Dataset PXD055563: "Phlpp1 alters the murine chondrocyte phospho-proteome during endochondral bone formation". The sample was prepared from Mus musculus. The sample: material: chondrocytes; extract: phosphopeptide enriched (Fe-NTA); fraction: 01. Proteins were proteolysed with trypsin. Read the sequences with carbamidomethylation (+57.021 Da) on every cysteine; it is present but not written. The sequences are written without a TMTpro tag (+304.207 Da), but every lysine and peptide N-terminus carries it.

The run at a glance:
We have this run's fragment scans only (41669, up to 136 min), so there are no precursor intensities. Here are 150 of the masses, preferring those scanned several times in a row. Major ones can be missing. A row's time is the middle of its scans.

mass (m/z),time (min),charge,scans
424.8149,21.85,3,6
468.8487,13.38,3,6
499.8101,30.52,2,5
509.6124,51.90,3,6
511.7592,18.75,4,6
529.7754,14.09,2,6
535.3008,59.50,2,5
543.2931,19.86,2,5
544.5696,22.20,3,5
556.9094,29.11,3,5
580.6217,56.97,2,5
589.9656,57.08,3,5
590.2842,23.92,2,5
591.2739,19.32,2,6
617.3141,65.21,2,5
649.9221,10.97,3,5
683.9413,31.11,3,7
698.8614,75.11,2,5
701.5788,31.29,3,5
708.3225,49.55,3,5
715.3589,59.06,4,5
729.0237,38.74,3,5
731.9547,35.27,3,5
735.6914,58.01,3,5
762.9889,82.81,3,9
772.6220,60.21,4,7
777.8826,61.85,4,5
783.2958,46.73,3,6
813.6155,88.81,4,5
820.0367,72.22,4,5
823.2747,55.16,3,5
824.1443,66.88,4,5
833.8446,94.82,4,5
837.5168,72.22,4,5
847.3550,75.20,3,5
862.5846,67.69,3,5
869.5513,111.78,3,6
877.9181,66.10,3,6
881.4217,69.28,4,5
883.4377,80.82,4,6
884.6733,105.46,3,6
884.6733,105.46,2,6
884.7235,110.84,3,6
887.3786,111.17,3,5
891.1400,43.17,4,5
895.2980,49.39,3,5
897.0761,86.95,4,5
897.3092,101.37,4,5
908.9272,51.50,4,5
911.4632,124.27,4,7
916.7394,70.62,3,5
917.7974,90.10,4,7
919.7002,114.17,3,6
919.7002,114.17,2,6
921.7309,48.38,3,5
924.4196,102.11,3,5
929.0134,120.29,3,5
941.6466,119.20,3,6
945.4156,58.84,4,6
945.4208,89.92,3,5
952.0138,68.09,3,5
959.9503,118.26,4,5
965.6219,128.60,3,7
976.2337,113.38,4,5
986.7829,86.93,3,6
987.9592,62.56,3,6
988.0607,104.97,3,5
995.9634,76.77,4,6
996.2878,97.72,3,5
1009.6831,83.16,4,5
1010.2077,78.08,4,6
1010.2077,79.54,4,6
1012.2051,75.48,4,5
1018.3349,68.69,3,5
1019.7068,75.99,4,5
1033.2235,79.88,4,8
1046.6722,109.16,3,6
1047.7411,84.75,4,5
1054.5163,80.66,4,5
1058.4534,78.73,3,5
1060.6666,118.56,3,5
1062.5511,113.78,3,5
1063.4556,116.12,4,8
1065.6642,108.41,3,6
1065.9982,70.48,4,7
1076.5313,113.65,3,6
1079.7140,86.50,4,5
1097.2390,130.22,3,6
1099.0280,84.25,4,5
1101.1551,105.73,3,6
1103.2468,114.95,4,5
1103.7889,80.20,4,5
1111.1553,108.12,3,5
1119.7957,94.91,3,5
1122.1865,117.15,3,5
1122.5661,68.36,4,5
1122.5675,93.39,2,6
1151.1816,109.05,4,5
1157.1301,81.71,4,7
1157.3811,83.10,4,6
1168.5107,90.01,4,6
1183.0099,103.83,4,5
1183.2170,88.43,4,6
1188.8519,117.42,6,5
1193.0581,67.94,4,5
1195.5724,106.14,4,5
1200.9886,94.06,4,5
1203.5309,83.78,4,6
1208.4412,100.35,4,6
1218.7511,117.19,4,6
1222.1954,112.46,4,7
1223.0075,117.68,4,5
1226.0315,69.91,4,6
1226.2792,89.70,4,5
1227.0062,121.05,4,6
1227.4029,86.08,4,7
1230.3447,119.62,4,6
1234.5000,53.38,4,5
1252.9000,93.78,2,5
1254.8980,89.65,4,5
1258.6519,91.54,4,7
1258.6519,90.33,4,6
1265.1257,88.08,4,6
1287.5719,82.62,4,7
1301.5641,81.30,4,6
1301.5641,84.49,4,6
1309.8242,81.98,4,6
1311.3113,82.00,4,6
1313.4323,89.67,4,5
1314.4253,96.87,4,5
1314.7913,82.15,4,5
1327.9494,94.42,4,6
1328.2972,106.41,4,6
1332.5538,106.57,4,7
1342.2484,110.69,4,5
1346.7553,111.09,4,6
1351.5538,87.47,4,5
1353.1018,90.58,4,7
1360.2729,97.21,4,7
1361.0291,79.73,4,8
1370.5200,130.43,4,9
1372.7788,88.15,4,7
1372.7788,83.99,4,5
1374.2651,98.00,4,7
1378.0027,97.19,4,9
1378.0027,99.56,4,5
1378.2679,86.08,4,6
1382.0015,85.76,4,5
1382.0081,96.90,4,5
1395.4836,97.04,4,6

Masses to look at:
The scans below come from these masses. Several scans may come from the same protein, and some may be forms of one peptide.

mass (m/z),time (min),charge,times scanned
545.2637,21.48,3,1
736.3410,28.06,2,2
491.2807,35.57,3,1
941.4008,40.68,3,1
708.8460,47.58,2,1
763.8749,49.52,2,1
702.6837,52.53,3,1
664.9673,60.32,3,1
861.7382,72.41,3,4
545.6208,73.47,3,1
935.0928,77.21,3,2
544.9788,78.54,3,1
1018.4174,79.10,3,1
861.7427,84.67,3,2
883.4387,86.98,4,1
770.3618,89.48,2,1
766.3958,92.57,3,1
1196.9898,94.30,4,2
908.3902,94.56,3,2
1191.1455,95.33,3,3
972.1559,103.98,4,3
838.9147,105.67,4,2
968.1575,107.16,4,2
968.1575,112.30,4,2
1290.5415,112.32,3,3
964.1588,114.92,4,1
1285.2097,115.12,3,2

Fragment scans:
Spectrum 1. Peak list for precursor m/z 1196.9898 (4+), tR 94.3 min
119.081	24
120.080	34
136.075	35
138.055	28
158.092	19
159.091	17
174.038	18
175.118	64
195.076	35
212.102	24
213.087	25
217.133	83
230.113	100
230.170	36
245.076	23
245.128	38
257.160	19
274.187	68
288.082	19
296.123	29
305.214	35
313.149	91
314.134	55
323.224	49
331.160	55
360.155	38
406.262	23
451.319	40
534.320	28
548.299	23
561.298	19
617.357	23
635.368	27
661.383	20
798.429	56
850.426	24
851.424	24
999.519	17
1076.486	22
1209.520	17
Identified fragments: 274.187 -> y2; 175.118 -> y1; 798.429 -> b4; 360.155 -> int. PFD; 136.075 -> imm. Y; 305.214 -> cleaved tag; 120.080 -> imm. F; 534.320 -> b2; 635.368 -> b3; 851.424 -> y8 isotope; 850.426 -> y8; 617.357 -> b3-H2O; 406.262 -> b1; 288.082 -> int. N[+0.9840]GD; 561.298 -> y5; 257.160 -> y2-NH3; 158.092 -> y1-NH3; 1209.520 -> y11; 159.091 -> imm. W
ID: TQTYPT[+79.9663]DWSDDESNNPFSSTDAN[+0.9840]GDSNPFDEDTTSGTEVR
Est. probability: 0.50
Close rivals: TQTYPT[+79.9663]DWSDDESN[+0.9840]NPFSSTDANGDSNPFDEDTTSGTEVR (0.10); TQTYPT[+79.9663]DWSDDESNN[+0.9840]PFSSTDANGDSNPFDEDTTSGTEVR (0.10); TQTYPT[+79.9663]DWSDDESNNPFSSTDANGDSN[+0.9840]PFDEDTTSGTEVR (0.10)
From: Protein kinase C and casein kinase substrate in neurons protein 2 (Pacsin2, Q9WVE8), if the peptide is right

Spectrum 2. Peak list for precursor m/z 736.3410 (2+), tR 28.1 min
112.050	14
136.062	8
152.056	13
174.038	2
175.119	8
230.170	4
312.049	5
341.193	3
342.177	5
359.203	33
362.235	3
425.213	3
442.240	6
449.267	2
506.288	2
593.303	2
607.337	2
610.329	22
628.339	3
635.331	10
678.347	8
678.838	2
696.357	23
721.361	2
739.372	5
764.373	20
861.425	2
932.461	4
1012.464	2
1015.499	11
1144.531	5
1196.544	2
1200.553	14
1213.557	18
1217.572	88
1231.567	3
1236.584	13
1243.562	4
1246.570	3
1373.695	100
Identified fragments: 359.203 -> y3; 610.329 -> y6-H3PO4; 764.373 -> b5; 1015.499 -> b8-H3PO4; 635.331 -> b4; 175.119 -> y1; 442.240 -> y4-H3PO4; 739.372 -> y7-H3PO4; 342.177 -> y3-NH3; 932.461 -> b7; 341.193 -> y3-H2O; 362.235 -> b1; 861.425 -> b6; 607.337 -> a4; 449.267 -> b2; 1012.464 -> y10-H3PO4; 506.288 -> b3
ID: GSGEEPAT[+79.9663]PSR
Est. probability: 0.99
From: Ran GTPase-activating protein 1 (Rangap1, P46061)

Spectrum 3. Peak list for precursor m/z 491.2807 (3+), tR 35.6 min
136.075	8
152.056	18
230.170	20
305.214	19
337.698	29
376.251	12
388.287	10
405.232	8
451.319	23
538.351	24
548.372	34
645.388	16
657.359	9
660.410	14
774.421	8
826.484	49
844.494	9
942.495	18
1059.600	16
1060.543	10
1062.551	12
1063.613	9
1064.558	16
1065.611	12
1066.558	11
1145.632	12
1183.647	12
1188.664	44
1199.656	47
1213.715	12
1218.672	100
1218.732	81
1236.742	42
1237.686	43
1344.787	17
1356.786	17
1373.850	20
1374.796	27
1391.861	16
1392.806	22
Identified fragments: 826.484 -> b5-H3PO4; 548.372 -> y2; 451.319 -> y1; 305.214 -> cleaved tag; 660.410 -> b3; 376.251 -> b1
ID: AQRPS[+79.9663]PK
Est. probability: 0.90
From: Protein capicua homolog (Cic, Q924A2)

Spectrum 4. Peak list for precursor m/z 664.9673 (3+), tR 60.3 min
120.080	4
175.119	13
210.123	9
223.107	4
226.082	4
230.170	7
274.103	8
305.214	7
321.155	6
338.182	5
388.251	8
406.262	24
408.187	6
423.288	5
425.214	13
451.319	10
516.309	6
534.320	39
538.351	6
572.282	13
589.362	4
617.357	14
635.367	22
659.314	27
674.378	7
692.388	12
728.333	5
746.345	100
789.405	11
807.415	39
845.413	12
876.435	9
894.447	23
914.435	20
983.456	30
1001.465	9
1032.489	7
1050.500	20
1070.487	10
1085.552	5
Identified fragments: 746.345 -> y6; 534.320 -> b2; 807.415 -> b5; 659.314 -> y5; 406.262 -> b1; 894.447 -> b6; 635.367 -> b3; 914.435 -> y8-H3PO4; 1050.500 -> b8-H3PO4; 617.357 -> b3-H2O; 572.282 -> y4; 175.119 -> y1; 425.214 -> y3; 692.388 -> b4; 845.413 -> y7; 789.405 -> b5-H2O; 876.435 -> b6-H2O; 1001.465 -> y9-H3PO4; 274.103 -> int. TGD; 674.378 -> b4-H2O; 305.214 -> cleaved tag; 516.309 -> b2-H2O; 321.155 -> y2-NH3; 408.187 -> y3-NH3; 728.333 -> y6-H2O; 338.182 -> y2; 120.080 -> imm. F
ID: TQTGDSSS[+79.9663]VSSFSYR
Est. probability: 0.90
Close rivals: TQTGDSS[+79.9663]SVSSFSYR (0.05)
From: GRIP1-associated protein 1 (Gripap1, Q8VD04)

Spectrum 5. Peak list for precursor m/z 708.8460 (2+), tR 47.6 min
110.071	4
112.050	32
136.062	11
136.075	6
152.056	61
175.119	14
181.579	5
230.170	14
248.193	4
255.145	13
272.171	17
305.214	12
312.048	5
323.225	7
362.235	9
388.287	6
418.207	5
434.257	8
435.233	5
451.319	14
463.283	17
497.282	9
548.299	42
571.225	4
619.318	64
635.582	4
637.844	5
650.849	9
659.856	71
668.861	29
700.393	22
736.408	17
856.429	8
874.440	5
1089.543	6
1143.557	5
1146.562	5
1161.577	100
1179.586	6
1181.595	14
Identified fragments: 659.856 -> prec-H3PO4^2+; 619.318 -> y5; 700.393 -> b5-H3PO4; 463.283 -> b2; 272.171 -> y2; 175.119 -> y1; 255.145 -> y2-NH3; 305.214 -> cleaved tag; 362.235 -> b1; 856.429 -> y8-H3PO4; 136.075 -> imm. Y; 418.207 -> y3-NH3; 435.233 -> y3
ID: GTPGT[+79.9663]PSYPR
Est. probability: 0.95
From: Microtubule-associated protein 2 (Map2, P20357)

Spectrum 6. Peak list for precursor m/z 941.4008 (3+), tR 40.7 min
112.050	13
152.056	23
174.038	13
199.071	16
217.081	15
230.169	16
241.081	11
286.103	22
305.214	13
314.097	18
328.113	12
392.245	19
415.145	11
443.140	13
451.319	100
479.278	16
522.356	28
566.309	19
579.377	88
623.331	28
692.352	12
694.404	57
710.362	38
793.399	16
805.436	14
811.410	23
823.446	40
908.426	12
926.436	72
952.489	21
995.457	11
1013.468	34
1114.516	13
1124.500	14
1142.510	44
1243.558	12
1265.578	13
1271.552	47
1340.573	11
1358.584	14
Identified fragments: 451.319 -> y1; 579.377 -> y3; 926.436 -> b7; 694.404 -> y4; 1271.552 -> b10; 1142.510 -> b9; 823.446 -> y5; 710.362 -> b5; 1013.468 -> b8; 623.331 -> b4; 522.356 -> y2; 811.410 -> b6; 952.489 -> y6; 392.245 -> b1; 566.309 -> b3; 793.399 -> b6-H2O; 199.071 -> int. TD-H2O; 479.278 -> b2; 217.081 -> int. TD; 805.436 -> y5-H2O; 1358.584 -> b11; 1124.500 -> b9-H2O; 1265.578 -> y9-H3PO4; 305.214 -> cleaved tag; 1114.516 -> a9; 692.352 -> b5-H2O; 1243.558 -> a10; 908.426 -> b7-H2O; 995.457 -> b8-H2O; 1340.573 -> b11-H2O
ID: SSSGSTDSEESTDS[+79.9663]EEEDGAK
Est. probability: 0.90
Close rivals: SSSGSTDSEEST[+79.9663]DSEEEDGAK (0.05)
From: Serine/threonine-protein phosphatase 6 regulatory subunit 3 (Ppp6r3, Q922D4)

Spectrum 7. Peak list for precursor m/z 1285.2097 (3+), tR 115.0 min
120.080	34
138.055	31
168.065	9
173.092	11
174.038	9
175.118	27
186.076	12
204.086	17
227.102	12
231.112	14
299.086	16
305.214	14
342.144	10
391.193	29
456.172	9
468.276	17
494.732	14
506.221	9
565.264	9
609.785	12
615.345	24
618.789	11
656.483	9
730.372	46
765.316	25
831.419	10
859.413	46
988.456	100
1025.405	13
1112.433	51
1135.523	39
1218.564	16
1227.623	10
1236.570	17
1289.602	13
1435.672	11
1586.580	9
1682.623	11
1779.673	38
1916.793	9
Identified fragments: 988.456 -> b5; 1112.433 -> y9; 859.413 -> b4; 730.372 -> b3; 1135.523 -> b6; 1779.673 -> y15; 120.080 -> imm. F; 391.193 -> y3; 175.118 -> y1; 765.316 -> y6; 615.345 -> b2; 1236.570 -> b7; 468.276 -> b1; 1218.564 -> b7-H2O; 305.214 -> cleaved tag; 1025.405 -> y8; 1289.602 -> b8-H2O; 1682.623 -> y14; 1435.672 -> b9; 173.092 -> int. TA; 831.419 -> a4; 456.172 -> int. PDQD; 506.221 -> y4
ID: YFDEEFTAQMITIT[+79.9663]PPDQDDSMECVDSER
Est. probability: 0.75
Close rivals: YFDEEFTAQMIT[+79.9663]ITPPDQDDSMECVDSER (0.25)
From: RAC-alpha serine/threonine-protein kinase (Akt1, P31750)

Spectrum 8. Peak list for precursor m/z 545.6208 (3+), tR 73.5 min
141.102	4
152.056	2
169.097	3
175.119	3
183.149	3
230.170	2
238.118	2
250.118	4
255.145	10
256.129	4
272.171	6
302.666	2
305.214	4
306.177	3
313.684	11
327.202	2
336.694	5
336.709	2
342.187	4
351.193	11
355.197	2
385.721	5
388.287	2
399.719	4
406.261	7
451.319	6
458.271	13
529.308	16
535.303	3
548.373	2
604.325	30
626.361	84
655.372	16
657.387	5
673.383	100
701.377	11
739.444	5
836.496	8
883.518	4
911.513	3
Identified fragments: 626.361 -> y6; 604.325 -> b3-H3PO4; 529.308 -> y5; 458.271 -> y4; 701.377 -> b4-H3PO4; 313.684 -> y6^2+; 255.145 -> y2-NH3; 836.496 -> y8; 406.261 -> b1; 272.171 -> y2; 739.444 -> y7; 141.102 -> int. PA-CO; 305.214 -> cleaved tag; 256.129 -> int. PAS; 911.513 -> b6-H3PO4; 175.119 -> y1; 169.097 -> int. PA; 535.303 -> b2; 238.118 -> int. PAS-H2O; 355.197 -> int. PASV
ID: TES[+79.9663]PPLPASVPR
Est. probability: 0.99
From: ATP-dependent DNA helicase Q5 (Recql5, Q8VID5)

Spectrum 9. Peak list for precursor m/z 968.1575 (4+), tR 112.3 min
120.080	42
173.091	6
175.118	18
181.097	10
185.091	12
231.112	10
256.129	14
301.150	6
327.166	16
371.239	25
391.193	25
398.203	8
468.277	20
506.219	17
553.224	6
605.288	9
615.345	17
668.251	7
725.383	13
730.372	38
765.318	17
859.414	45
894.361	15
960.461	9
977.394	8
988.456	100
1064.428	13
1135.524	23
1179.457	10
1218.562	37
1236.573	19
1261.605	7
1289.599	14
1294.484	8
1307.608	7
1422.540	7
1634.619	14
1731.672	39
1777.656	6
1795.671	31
Identified fragments: 988.456 -> b5; 859.414 -> b4; 120.080 -> imm. F; 1731.672 -> y15-CH4SO; 730.372 -> b3; 1218.562 -> b7-H2O; 1795.671 -> y15; 391.193 -> y3; 1135.524 -> b6; 468.277 -> b1; 1236.573 -> b7; 175.118 -> y1; 506.219 -> y4; 765.318 -> y6; 615.345 -> b2; 894.361 -> y7; 1634.619 -> y14-CH4SO; 1289.599 -> b8-H2O; 1064.428 -> y9-CH4SO; 1179.457 -> y10-CH4SO; 960.461 -> a5; 605.288 -> y5; 1294.484 -> y11-CH4SO; 977.394 -> y8-CH4SO; 1307.608 -> b8; 1422.540 -> y12-CH4SO; 668.251 -> int. PPDQDD; 553.224 -> int. PPDQD; 301.150 -> int. TAQ; 173.091 -> int. TA; 1777.656 -> y15-H2O
ID: YFDEEFTAQMITIT[+79.9663]PPDQDDSM[+15.9949]ECVDSER
Est. probability: 0.70
Close rivals: YFDEEFTAQMIT[+79.9663]ITPPDQDDSM[+15.9949]ECVDSER (0.15); YFDEEFTAQMITITPPDQDDS[+79.9663]M[+15.9949]ECVDSER (0.10)
From: RAC-alpha serine/threonine-protein kinase (Akt1, P31750)

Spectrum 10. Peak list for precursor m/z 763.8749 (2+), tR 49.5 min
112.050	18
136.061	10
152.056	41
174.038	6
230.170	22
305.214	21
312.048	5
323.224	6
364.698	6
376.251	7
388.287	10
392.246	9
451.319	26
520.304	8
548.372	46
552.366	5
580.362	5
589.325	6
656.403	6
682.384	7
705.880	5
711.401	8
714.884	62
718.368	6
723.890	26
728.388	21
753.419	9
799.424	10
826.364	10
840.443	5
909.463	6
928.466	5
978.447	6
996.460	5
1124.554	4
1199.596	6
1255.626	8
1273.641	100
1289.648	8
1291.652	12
Identified fragments: 714.884 -> prec-H3PO4^2+; 451.319 -> y1; 305.214 -> cleaved tag; 392.246 -> b1; 711.401 -> y3; 520.304 -> b2; 718.368 -> b4-H3PO4; 589.325 -> b3-H3PO4; 978.447 -> b6-H3PO4; 909.463 -> y5-H3PO4; 840.443 -> y4; 580.362 -> y2
ID: SQS[+79.9663]EMEK
Est. probability: 0.95
From: Zinc finger protein 292 (Zfp292, Q9Z2U2)

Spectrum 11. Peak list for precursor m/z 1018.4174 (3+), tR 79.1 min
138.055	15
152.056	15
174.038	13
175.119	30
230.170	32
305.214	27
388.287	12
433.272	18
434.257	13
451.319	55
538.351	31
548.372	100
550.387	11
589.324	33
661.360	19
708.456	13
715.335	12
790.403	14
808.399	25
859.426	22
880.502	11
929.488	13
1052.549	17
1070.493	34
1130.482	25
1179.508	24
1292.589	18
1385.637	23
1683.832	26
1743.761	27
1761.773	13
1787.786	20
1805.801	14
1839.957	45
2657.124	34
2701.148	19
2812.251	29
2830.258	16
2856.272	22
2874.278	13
Identified fragments: 1070.493 -> b7; 175.119 -> y1; 305.214 -> cleaved tag; 808.399 -> b5; 859.426 -> y9-H3PO4; 661.360 -> y7; 790.403 -> y8; 434.257 -> b1
ID: EGSTEFDWGDETS[+79.9663]RDS[+79.9663]EASSVAAR
Est. probability: 0.60
Close rivals: EGSTEFDWGDET[+79.9663]SRDS[+79.9663]EASSVAAR (0.25)
From: Protein capicua homolog (Cic, Q924A2)

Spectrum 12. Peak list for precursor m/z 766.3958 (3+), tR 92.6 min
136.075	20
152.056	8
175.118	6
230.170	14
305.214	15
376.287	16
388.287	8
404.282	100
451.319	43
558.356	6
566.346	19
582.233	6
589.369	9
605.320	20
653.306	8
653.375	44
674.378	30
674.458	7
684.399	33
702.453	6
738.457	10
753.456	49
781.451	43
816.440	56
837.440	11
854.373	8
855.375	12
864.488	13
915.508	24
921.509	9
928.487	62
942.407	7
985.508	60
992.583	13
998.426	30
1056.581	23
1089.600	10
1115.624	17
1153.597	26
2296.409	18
Identified fragments: 404.282 -> b1; 928.487 -> b7-H3PO4; 985.508 -> b8-H3PO4; 816.440 -> y4; 653.375 -> y3; 451.319 -> y1; 781.451 -> b6-H3PO4; 684.399 -> b5-H3PO4; 915.508 -> y5; 136.075 -> imm. Y; 566.346 -> y2; 1115.624 -> y7; 376.287 -> a1; 305.214 -> cleaved tag; 558.356 -> b3
ID: VPGGS[+79.9663]PM[+15.9949]GVSLVYSDK
Est. probability: 0.99
From: Protein capicua homolog (Cic, Q924A2)

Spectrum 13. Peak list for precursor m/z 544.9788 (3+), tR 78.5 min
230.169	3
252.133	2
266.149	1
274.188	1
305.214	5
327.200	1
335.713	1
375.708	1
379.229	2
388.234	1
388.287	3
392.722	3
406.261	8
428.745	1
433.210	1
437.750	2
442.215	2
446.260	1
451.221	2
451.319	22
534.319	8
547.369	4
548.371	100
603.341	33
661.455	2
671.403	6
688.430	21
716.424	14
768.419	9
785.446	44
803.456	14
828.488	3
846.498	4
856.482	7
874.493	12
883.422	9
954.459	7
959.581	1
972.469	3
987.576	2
Identified fragments: 548.371 -> y2; 603.341 -> b3-H3PO4; 451.319 -> y1; 716.424 -> b4-H3PO4; 803.456 -> b5-H3PO4; 874.493 -> b6-H3PO4; 883.422 -> b5-H2O; 534.319 -> b2; 406.261 -> b1; 954.459 -> b6-H2O; 305.214 -> cleaved tag; 972.469 -> b6; 661.455 -> y3; 987.576 -> b7-H3PO4
ID: TQS[+79.9663]LSALPK
Est. probability: 0.98
From: Protein capicua homolog (Cic, Q924A2)

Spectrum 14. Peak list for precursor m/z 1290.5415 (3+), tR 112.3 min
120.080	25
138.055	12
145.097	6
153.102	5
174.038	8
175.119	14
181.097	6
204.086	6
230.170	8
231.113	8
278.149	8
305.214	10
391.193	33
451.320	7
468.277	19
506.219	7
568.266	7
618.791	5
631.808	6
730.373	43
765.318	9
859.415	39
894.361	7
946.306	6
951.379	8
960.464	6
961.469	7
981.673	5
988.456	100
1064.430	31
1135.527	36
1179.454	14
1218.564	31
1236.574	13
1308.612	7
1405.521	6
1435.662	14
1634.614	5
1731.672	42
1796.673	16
Identified fragments: 988.456 -> b5; 730.373 -> b3; 859.415 -> b4; 1135.527 -> b6; 391.193 -> y3; 1218.564 -> b7-H2O; 120.080 -> imm. F; 468.277 -> b1; 175.119 -> y1; 1435.662 -> b9; 1236.574 -> b7; 305.214 -> cleaved tag; 765.318 -> y6; 961.469 -> a5 isotope; 506.219 -> y4; 894.361 -> y7; 960.464 -> a5
ID: YFDEEFTAQMITITPPDQDDS[+79.9663]M[+15.9949]ECVDSER
Est. probability: 0.50
Close rivals: YFDEEFTAQMITIT[+79.9663]PPDQDDSM[+15.9949]ECVDSER (0.30); YFDEEFTAQMIT[+79.9663]ITPPDQDDSM[+15.9949]ECVDSER (0.05)
From: RAC-alpha serine/threonine-protein kinase (Akt1, P31750)

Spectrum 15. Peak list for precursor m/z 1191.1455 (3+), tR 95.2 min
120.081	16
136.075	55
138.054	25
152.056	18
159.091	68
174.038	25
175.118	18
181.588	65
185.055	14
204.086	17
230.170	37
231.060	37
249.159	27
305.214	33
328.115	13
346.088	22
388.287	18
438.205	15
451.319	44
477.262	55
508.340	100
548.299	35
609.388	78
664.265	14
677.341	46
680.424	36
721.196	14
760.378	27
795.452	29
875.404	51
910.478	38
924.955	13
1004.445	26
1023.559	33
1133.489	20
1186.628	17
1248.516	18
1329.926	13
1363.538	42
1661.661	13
Identified fragments: 508.340 -> y2; 609.388 -> y3; 159.091 -> imm. W; 136.075 -> imm. Y; 477.262 -> b2; 875.404 -> b6-H3PO4; 677.341 -> b4; 451.319 -> y1; 1363.538 -> b10-H3PO4; 910.478 -> y6; 231.060 -> int. DD; 680.424 -> y4; 548.299 -> b3; 1023.559 -> y7; 305.214 -> cleaved tag; 795.452 -> y5; 760.378 -> b5-H3PO4; 1004.445 -> b7-H3PO4; 346.088 -> int. DDD; 1133.489 -> b8-H3PO4; 1248.516 -> b9-H3PO4; 1186.628 -> y8
ID: GDAET[+79.9663]DEEDDYDDDDDWYLDDATGK
Est. probability: 0.99
From: Serine/threonine-protein kinase RIO1 (Riok1, Q922Q2)

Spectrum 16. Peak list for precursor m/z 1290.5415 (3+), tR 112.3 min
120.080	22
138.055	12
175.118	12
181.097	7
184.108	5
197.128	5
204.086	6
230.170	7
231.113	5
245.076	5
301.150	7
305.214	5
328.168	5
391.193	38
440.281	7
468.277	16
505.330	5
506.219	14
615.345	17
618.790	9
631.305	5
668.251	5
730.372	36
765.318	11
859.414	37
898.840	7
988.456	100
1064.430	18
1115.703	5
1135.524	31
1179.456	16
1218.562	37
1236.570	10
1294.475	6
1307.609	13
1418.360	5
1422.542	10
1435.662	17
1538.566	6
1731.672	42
Identified fragments: 988.456 -> b5; 391.193 -> y3; 1218.562 -> b7-H2O; 859.414 -> b4; 730.372 -> b3; 1135.524 -> b6; 120.080 -> imm. F; 615.345 -> b2; 1435.662 -> b9; 468.277 -> b1; 506.219 -> y4; 1307.609 -> b8; 175.118 -> y1; 765.318 -> y6; 1236.570 -> b7; 440.281 -> a1; 301.150 -> int. TAQ; 305.214 -> cleaved tag; 668.251 -> int. PPDQDD; 245.076 -> int. DE
ID: YFDEEFTAQM[+15.9949]ITITPPDQDDS[+79.9663]MECVDSER
Est. probability: 0.45
Close rivals: YFDEEFTAQM[+15.9949]ITIT[+79.9663]PPDQDDSMECVDSER (0.25); YFDEEFTAQMIT[+79.9663]ITPPDQDDSM[+15.9949]ECVDSER (0.15)
From: RAC-alpha serine/threonine-protein kinase (Akt1, P31750)

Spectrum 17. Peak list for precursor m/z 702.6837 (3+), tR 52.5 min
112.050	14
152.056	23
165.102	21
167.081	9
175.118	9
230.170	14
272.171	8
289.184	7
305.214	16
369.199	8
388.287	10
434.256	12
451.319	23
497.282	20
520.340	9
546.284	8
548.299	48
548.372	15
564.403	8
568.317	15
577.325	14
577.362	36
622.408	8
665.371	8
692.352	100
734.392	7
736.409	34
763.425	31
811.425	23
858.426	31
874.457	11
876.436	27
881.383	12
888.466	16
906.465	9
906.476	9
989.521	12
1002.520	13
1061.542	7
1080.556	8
Identified fragments: 692.352 -> b5; 577.362 -> y3-H3PO4; 763.425 -> y5-H3PO4; 858.426 -> b7-H2O; 876.436 -> b7; 451.319 -> y1; 305.214 -> cleaved tag; 577.325 -> b4; 989.521 -> b8; 520.340 -> y2-H3PO4; 289.184 -> y3-H3PO4^2+
ID: SGGADPSLQQGEGS[+79.9663]K
Est. probability: 0.99
From: Signal recognition particle 19 kDa protein (Q8BZ07)

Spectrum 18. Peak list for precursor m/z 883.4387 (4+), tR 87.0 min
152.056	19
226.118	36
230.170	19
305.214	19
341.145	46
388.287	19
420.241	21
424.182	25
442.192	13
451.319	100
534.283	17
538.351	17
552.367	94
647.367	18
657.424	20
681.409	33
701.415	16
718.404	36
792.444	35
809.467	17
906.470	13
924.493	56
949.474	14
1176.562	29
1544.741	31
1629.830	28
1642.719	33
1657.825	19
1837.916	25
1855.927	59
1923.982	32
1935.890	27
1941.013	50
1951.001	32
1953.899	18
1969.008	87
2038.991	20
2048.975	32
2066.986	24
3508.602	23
Identified fragments: 451.319 -> y1; 552.367 -> y2; 1969.008 -> b16-H3PO4; 1855.927 -> b15-H3PO4; 924.493 -> y5; 341.145 -> int. PQD; 718.404 -> b4; 226.118 -> int. PQ; 792.444 -> y4-NH3; 1642.719 -> b12; 681.409 -> y3; 2048.975 -> b16-H2O; 1544.741 -> b12-H3PO4; 1176.562 -> b9-H3PO4; 1935.890 -> b15-H2O; 2066.986 -> b16; 420.241 -> b1; 2038.991 -> a16; 1657.825 -> b13-H3PO4; 305.214 -> cleaved tag; 647.367 -> b3; 1953.899 -> b15; 534.283 -> b2; 809.467 -> y4; 949.474 -> b6; 442.192 -> int. PQDT
ID: DNLACASAS[+79.9663]PDRIPTLPQDTVDQETK
Est. probability: 0.75
Close rivals: DNLACAS[+79.9663]ASPDRIPTLPQDTVDQETK (0.25)
From: Polycomb group protein ASXL1 (Asxl1, P59598)

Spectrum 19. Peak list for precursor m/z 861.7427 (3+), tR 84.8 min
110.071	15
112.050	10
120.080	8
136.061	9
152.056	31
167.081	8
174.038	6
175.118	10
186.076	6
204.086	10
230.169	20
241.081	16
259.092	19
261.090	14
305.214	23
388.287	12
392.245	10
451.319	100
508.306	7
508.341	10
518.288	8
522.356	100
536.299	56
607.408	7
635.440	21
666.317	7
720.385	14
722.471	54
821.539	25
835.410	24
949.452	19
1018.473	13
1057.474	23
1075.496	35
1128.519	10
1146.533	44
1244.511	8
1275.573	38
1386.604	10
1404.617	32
Identified fragments: 451.319 -> y1; 522.356 -> y2; 536.299 -> b3; 722.471 -> y4; 1146.533 -> b10-H3PO4; 1275.573 -> b11-H3PO4; 1075.496 -> b9-H3PO4; 1404.617 -> b12-H3PO4; 821.539 -> y5; 835.410 -> b6; 305.214 -> cleaved tag; 635.440 -> y3; 259.092 -> int. EE; 949.452 -> b7; 241.081 -> int. EE-H2O; 720.385 -> b5; 261.090 -> int. EM; 1018.473 -> b8-H3PO4; 392.245 -> b1; 1244.511 -> b10; 518.288 -> b3-H2O; 508.306 -> a3
ID: SGSPSDNS[+79.9663]GAEEMEVSLAK
Est. probability: 0.99
From: RAC-alpha serine/threonine-protein kinase (Akt1, P31750)

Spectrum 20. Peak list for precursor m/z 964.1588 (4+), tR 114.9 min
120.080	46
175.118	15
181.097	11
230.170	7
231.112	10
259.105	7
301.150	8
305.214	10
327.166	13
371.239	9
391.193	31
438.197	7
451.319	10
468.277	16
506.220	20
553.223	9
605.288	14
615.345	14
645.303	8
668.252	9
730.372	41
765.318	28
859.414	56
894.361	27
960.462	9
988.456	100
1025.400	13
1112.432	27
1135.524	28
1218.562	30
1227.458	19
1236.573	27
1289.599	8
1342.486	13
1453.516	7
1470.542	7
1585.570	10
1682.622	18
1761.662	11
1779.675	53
Identified fragments: 988.456 -> b5; 859.414 -> b4; 1779.675 -> y15; 120.080 -> imm. F; 730.372 -> b3; 391.193 -> y3; 1218.562 -> b7-H2O; 1135.524 -> b6; 765.318 -> y6; 1112.432 -> y9; 894.361 -> y7; 1236.573 -> b7; 506.220 -> y4; 1227.458 -> y10; 1682.622 -> y14; 468.277 -> b1; 175.118 -> y1; 605.288 -> y5; 615.345 -> b2; 1025.400 -> y8; 1342.486 -> y11; 1761.662 -> y15-H2O; 1585.570 -> y13; 305.214 -> cleaved tag; 668.252 -> int. PPDQDD; 960.462 -> a5; 553.223 -> int. PPDQD; 301.150 -> int. TAQ; 1289.599 -> b8-H2O; 1453.516 -> y12-NH3; 1470.542 -> y12; 438.197 -> int. PPDQ
ID: YFDEEFTAQMITIT[+79.9663]PPDQDDSMECVDSER
Est. probability: 0.50
Close rivals: YFDEEFTAQMIT[+79.9663]ITPPDQDDSMECVDSER (0.30); YFDEEFT[+79.9663]AQMITITPPDQDDSMECVDSER (0.20)
From: RAC-alpha serine/threonine-protein kinase (Akt1, P31750)

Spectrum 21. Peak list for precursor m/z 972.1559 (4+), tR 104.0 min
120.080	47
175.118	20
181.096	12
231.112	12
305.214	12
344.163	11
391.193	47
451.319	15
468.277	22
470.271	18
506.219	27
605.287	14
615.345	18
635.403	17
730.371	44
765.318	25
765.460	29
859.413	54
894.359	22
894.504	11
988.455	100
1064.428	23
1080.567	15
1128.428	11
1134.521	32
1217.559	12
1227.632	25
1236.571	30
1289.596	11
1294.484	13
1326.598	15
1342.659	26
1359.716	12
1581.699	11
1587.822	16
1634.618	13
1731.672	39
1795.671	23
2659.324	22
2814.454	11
Identified fragments: 988.455 -> b5; 859.413 -> b4; 391.193 -> y3; 120.080 -> imm. F; 730.371 -> b3; 1731.672 -> y15-CH4SO; 1236.571 -> b7; 506.219 -> y4; 765.318 -> y6; 1795.671 -> y15; 1064.428 -> y9-CH4SO; 894.359 -> y7; 468.277 -> b1; 175.118 -> y1; 615.345 -> b2; 605.287 -> y5; 1634.618 -> y14-CH4SO; 1294.484 -> y11-CH4SO; 305.214 -> cleaved tag; 1289.596 -> b8-H2O; 1128.428 -> y9
ID: YFDEEFTAQM[+15.9949]ITIT[+79.9663]PPDQDDSM[+15.9949]ECVDSER
Est. probability: 0.75
Close rivals: YFDEEFTAQM[+15.9949]IT[+79.9663]ITPPDQDDSM[+15.9949]ECVDSER (0.20)
From: RAC-alpha serine/threonine-protein kinase (Akt1, P31750)

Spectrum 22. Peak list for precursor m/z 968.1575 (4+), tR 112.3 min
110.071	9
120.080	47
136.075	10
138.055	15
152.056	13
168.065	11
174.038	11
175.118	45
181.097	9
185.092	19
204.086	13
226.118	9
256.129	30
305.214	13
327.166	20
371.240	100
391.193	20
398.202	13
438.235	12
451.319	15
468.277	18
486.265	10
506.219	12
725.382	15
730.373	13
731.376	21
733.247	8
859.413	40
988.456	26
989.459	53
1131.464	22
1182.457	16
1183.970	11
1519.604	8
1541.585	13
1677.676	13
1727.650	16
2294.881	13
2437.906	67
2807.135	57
Identified fragments: 120.080 -> imm. F; 175.118 -> y1; 859.413 -> b4; 988.456 -> b5; 391.193 -> y3; 468.277 -> b1; 730.373 -> b3; 305.214 -> cleaved tag; 506.219 -> y4; 136.075 -> imm. Y
ID: YFDEEFTAQMITITPPDQDDS[+79.9663]M[+15.9949]ECVDSER
Est. probability: 0.40
Close rivals: YFDEEFTAQM[+15.9949]ITIT[+79.9663]PPDQDDSMECVDSER (0.15); YFDEEFT[+79.9663]AQM[+15.9949]ITITPPDQDDSMECVDSER (0.15); YFDEEFTAQM[+15.9949]ITITPPDQDDS[+79.9663]MECVDSER (0.10)
From: RAC-alpha serine/threonine-protein kinase (Akt1, P31750)

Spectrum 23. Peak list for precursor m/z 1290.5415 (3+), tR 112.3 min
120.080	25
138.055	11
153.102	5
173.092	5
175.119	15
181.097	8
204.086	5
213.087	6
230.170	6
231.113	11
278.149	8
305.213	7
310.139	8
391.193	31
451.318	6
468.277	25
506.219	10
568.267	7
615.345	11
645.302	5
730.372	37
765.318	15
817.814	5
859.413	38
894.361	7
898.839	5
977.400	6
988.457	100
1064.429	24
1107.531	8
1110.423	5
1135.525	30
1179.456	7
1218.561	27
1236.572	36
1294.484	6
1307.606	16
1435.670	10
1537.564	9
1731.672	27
Identified fragments: 988.457 -> b5; 859.413 -> b4; 730.372 -> b3; 1236.572 -> b7; 391.193 -> y3; 1135.525 -> b6; 1218.561 -> b7-H2O; 120.080 -> imm. F; 468.277 -> b1; 1307.606 -> b8; 175.119 -> y1; 765.318 -> y6; 615.345 -> b2; 506.219 -> y4; 1435.670 -> b9; 1107.531 -> a6; 310.139 -> int. PPD; 305.213 -> cleaved tag; 894.361 -> y7; 213.087 -> int. PD; 173.092 -> int. TA
ID: YFDEEFTAQM[+15.9949]ITITPPDQDDS[+79.9663]MECVDSER
Est. probability: 0.40
Close rivals: YFDEEFTAQM[+15.9949]ITIT[+79.9663]PPDQDDSMECVDSER (0.35); YFDEEFTAQMIT[+79.9663]ITPPDQDDSM[+15.9949]ECVDSER (0.15); YFDEEFTAQM[+15.9949]IT[+79.9663]ITPPDQDDSMECVDSER (0.05)
From: RAC-alpha serine/threonine-protein kinase (Akt1, P31750)

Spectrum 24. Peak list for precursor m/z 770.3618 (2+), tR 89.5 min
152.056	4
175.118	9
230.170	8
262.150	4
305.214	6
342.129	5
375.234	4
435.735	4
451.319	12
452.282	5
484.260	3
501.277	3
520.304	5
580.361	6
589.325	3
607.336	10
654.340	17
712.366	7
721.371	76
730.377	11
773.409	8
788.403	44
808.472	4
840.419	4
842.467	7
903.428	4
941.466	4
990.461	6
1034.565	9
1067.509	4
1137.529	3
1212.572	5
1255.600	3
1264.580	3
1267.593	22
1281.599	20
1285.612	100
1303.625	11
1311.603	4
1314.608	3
Identified fragments: 721.371 -> prec-H3PO4^2+; 788.403 -> y7-H3PO4; 654.340 -> b3; 175.118 -> y1; 990.461 -> y9-H3PO4; 305.214 -> cleaved tag; 452.282 -> b1; 1067.509 -> b7-H3PO4; 375.234 -> y3; 840.419 -> b4; 941.466 -> b5; 262.150 -> y2; 903.428 -> y8-H3PO4; 501.277 -> y5-H3PO4
ID: FSDWTGS[+79.9663]LSR
Est. probability: 0.98
From: Rho guanine nucleotide exchange factor TIAM2 (Tiam2, Q6ZPF3)

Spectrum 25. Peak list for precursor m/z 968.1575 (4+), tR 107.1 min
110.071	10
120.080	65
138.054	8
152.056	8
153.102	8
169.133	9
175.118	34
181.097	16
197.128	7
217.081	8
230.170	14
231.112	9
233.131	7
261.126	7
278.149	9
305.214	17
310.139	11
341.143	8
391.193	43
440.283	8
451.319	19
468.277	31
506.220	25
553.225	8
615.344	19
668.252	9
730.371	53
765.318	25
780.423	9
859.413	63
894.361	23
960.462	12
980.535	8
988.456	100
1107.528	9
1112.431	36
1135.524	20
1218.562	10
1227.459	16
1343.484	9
Identified fragments: 988.456 -> b5; 120.080 -> imm. F; 859.413 -> b4; 730.371 -> b3; 391.193 -> y3; 1112.431 -> y9; 175.118 -> y1; 468.277 -> b1; 506.220 -> y4; 765.318 -> y6; 894.361 -> y7; 1135.524 -> b6; 615.344 -> b2; 305.214 -> cleaved tag; 1227.459 -> y10; 960.462 -> a5; 310.139 -> int. PPD; 1218.562 -> b7-H2O; 1107.528 -> a6; 668.252 -> int. PPDQDD; 341.143 -> int. PDQ; 217.081 -> int. SE; 553.225 -> int. PPDQD; 440.283 -> a1; 261.126 -> int. M[+15.9949]I; 233.131 -> int. M[+15.9949]I-CO
ID: YFDEEFTAQM[+15.9949]ITIT[+79.9663]PPDQDDSMECVDSER
Est. probability: 0.60
Close rivals: YFDEEFT[+79.9663]AQM[+15.9949]ITITPPDQDDSMECVDSER (0.20); YFDEEFTAQM[+15.9949]IT[+79.9663]ITPPDQDDSMECVDSER (0.10)
From: RAC-alpha serine/threonine-protein kinase (Akt1, P31750)

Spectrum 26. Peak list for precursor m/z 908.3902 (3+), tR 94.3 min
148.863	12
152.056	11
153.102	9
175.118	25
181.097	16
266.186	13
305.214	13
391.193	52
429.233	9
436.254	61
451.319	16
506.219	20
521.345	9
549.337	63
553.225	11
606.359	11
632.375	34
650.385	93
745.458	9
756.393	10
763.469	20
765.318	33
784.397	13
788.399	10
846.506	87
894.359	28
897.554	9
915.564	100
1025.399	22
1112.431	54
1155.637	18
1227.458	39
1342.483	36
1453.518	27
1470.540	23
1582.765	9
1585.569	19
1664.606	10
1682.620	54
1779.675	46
Identified fragments: 650.385 -> b3; 846.506 -> b5-H3PO4; 549.337 -> b2; 436.254 -> b1; 1682.620 -> y14; 1112.431 -> y9; 391.193 -> y3; 1779.675 -> y15; 1227.458 -> y10; 1342.483 -> y11; 632.375 -> b3-H2O; 765.318 -> y6; 894.359 -> y7; 1453.518 -> y12-NH3; 175.118 -> y1; 1470.540 -> y12; 1025.399 -> y8; 506.219 -> y4; 763.469 -> b4; 1585.569 -> y13; 1155.637 -> b8-H3PO4; 305.214 -> cleaved tag; 553.225 -> int. PPDQD; 1664.606 -> y14-H2O; 521.345 -> a2; 745.458 -> b4-H2O
ID: MITIT[+79.9663]PPDQDDSMECVDSER
Est. probability: 0.99
From: RAC-alpha serine/threonine-protein kinase (Akt1, P31750)

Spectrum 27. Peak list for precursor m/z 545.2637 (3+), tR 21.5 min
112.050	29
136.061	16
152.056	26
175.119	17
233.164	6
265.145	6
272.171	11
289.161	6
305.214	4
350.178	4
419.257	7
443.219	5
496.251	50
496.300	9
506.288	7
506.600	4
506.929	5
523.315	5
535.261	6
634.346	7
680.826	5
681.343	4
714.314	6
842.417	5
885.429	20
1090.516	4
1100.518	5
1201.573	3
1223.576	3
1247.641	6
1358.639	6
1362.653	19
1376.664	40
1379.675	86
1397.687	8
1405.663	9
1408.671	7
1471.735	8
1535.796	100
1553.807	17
Identified fragments: 175.119 -> y1; 634.346 -> b3; 506.288 -> b2; 419.257 -> b1; 289.161 -> y2; 1247.641 -> b8-H3PO4; 535.261 -> y4-H3PO4; 681.343 -> b9-H3PO4^2+; 305.214 -> cleaved tag
ID: NSQPNRYT[+79.9663]NR
Est. probability: 0.90
From: Cyclin-dependent kinase 9 (Cdk9, Q99J95)

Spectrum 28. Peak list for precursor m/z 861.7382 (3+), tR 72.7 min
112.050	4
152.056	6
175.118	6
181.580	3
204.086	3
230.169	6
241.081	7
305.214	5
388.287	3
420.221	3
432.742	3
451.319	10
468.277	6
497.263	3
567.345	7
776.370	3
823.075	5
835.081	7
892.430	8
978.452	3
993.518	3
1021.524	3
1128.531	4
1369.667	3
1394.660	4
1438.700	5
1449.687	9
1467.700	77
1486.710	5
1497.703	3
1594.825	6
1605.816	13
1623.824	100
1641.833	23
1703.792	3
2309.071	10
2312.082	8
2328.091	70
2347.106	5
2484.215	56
Identified fragments: 892.430 -> y16^2+; 175.118 -> y1; 305.214 -> cleaved tag; 1021.524 -> y10; 776.370 -> b12-H3PO4^2+; 420.221 -> y4; 1369.667 -> y13; 978.452 -> y18^2+
ID: GVS[+79.9663]GDREENSFSLNSSISSAR
Est. probability: 0.90
From: Microtubule-associated protein 2 (Map2, P20357)

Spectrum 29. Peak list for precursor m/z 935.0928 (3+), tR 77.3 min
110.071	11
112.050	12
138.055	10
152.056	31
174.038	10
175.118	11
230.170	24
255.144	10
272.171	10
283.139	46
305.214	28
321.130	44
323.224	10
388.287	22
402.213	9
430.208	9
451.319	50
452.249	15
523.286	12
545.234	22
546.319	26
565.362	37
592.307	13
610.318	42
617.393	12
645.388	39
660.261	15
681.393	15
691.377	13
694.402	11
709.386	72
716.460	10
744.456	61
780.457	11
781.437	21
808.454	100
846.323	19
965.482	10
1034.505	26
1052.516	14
Identified fragments: 808.454 -> b5; 709.386 -> b4; 744.456 -> b5-CH4SO; 451.319 -> y1; 283.139 -> int. PGQ; 610.318 -> b3; 645.388 -> b4-CH4SO; 565.362 -> y2; 305.214 -> cleaved tag; 546.319 -> b3-CH4SO; 545.234 -> int. PGQFD; 781.437 -> y4; 660.261 -> int. PGQFDD; 452.249 -> b1; 681.393 -> a4; 1052.516 -> y7-H3PO4; 691.377 -> b4-H2O; 592.307 -> b3-H2O; 523.286 -> b2; 694.402 -> y3; 780.457 -> a5; 965.482 -> y6-H3PO4; 430.208 -> int. PGQF
ID: M[+15.9949]ASVVPGQFDDADSS[+79.9663]DSENK
Est. probability: 0.80
Close rivals: M[+15.9949]ASVVPGQFDDADS[+79.9663]SDSENK (0.15)
From: Serine/threonine-protein kinase RIO1 (Riok1, Q922Q2)

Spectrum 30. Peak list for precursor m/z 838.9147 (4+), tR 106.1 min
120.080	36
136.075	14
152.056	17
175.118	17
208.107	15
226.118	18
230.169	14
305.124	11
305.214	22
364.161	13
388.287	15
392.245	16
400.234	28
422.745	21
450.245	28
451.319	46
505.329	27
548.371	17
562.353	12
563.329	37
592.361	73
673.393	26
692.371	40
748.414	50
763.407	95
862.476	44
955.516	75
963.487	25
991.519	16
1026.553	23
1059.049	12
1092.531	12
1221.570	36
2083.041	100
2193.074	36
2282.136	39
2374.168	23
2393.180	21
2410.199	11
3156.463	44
Identified fragments: 2083.041 -> y18; 763.407 -> y6; 592.361 -> b3; 748.414 -> b5-H3PO4; 862.476 -> y7; 692.371 -> y5; 2282.136 -> y20; 563.329 -> y4; 2193.074 -> y19-H2O; 120.080 -> imm. F; 450.245 -> y3; 505.329 -> b2; 305.214 -> cleaved tag; 2393.180 -> b20-H3PO4; 226.118 -> int. PQ; 175.118 -> y1; 991.519 -> y8; 392.245 -> b1; 2410.199 -> y21
ID: SLSSS[+79.9663]PQAQPPRPAELSDEEVAELFQR
Est. probability: 0.65
Close rivals: SLSS[+79.9663]SPQAQPPRPAELSDEEVAELFQR (0.30)
From: GRIP1-associated protein 1 (Gripap1, Q8VD04)

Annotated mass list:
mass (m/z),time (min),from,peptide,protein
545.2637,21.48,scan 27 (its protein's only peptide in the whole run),NSQPNRYT[+79.9663]NR,Cdk9 (rests on one peptide)
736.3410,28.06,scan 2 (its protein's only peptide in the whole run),GSGEEPAT[+79.9663]PSR,Rangap1 (rests on one peptide)
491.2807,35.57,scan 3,AQRPS[+79.9663]PK,Cic
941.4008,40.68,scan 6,SSSGSTDSEESTDS[+79.9663]EEEDGAK (site uncertain),Ppp6r3
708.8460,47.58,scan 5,GTPGT[+79.9663]PSYPR,Map2
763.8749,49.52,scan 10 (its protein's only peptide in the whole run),SQS[+79.9663]EMEK,Zfp292 (rests on one peptide)
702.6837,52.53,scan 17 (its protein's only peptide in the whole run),SGGADPSLQQGEGS[+79.9663]K,Signal recognition particle 19 kDa protein (Q8BZ07) (rests on one peptide)
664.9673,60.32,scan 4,TQTGDSSS[+79.9663]VSSFSYR (site uncertain),Gripap1
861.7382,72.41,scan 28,GVS[+79.9663]GDREENSFSLNSSISSAR,Map2
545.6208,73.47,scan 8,TES[+79.9663]PPLPASVPR,Recql5
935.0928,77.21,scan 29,M[+15.9949]ASVVPGQFDDADSS[+79.9663]DSENK (site uncertain),Riok1
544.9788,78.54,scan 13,TQS[+79.9663]LSALPK,Cic
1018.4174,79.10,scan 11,EGSTEFDWGDETS[+79.9663]RDS[+79.9663]EASSVAAR (site uncertain),Cic
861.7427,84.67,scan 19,SGSPSDNS[+79.9663]GAEEMEVSLAK,Akt1
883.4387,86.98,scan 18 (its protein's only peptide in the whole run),DNLACASAS[+79.9663]PDRIPTLPQDTVDQETK (site uncertain),Asxl1 (rests on one peptide)
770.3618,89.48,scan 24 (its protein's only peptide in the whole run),FSDWTGS[+79.9663]LSR,Tiam2 (rests on one peptide)
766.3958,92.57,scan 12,VPGGS[+79.9663]PM[+15.9949]GVSLVYSDK,Cic
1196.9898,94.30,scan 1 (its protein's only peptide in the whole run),TQTYPT[+79.9663]DWSDDESNNPFSSTDAN[+0.9840]GDSNPFDEDTTSGTEVR (only a guess),"Pacsin2, if the peptide is right (rests on one peptide)"
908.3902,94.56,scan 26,MITIT[+79.9663]PPDQDDSMECVDSER,Akt1
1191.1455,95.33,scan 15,GDAET[+79.9663]DEEDDYDDDDDWYLDDATGK,Riok1
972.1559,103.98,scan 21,YFDEEFTAQM[+15.9949]ITIT[+79.9663]PPDQDDSM[+15.9949]ECVDSER (site uncertain),Akt1
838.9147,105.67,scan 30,SLSSS[+79.9663]PQAQPPRPAELSDEEVAELFQR (site uncertain),Gripap1
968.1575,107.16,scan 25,YFDEEFTAQM[+15.9949]ITIT[+79.9663]PPDQDDSMECVDSER (site uncertain),Akt1
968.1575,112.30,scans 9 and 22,YFDEEFTAQMITIT[+79.9663]PPDQDDSM[+15.9949]ECVDSER (site uncertain),Akt1
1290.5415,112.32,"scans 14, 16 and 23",YFDEEFTAQMITITPPDQDDS[+79.9663]M[+15.9949]ECVDSER (site uncertain),Akt1
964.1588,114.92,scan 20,YFDEEFTAQMITIT[+79.9663]PPDQDDSMECVDSER (site uncertain),Akt1
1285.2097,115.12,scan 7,YFDEEFTAQMITIT[+79.9663]PPDQDDSMECVDSER (site uncertain),Akt1

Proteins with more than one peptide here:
- Scans 3, 11, 12 and 13: 4 peptides of Protein capicua homolog (Cic, Q924A2). These scans cover residues 551-574, 1078-1086, 1621-1636 and 2071-2077 of its 2510 residues.
- Scans 4 and 30: 2 peptides of GRIP1-associated protein 1 (Gripap1, Q8VD04). These scans cover residues 624-638 and 653-679 of its 806 residues.
- Scans 5 and 28: 2 peptides of Microtubule-associated protein 2 (Map2, P20357). These scans cover residues 1558-1578 and 1619-1628 of its 1828 residues.
- Scans 7, 9, 14, 16, 19, 20, 21, 22, 23, 25 and 26: 3 peptides of RAC-alpha serine/threonine-protein kinase (Akt1, P31750). These scans cover residues 122-140 and 437-465 of its 480 residues.
- Scans 15 and 29: 2 peptides of Serine/threonine-protein kinase RIO1 (Riok1, Q922Q2). These scans cover residues 8-27 and 53-77 of its 567 residues.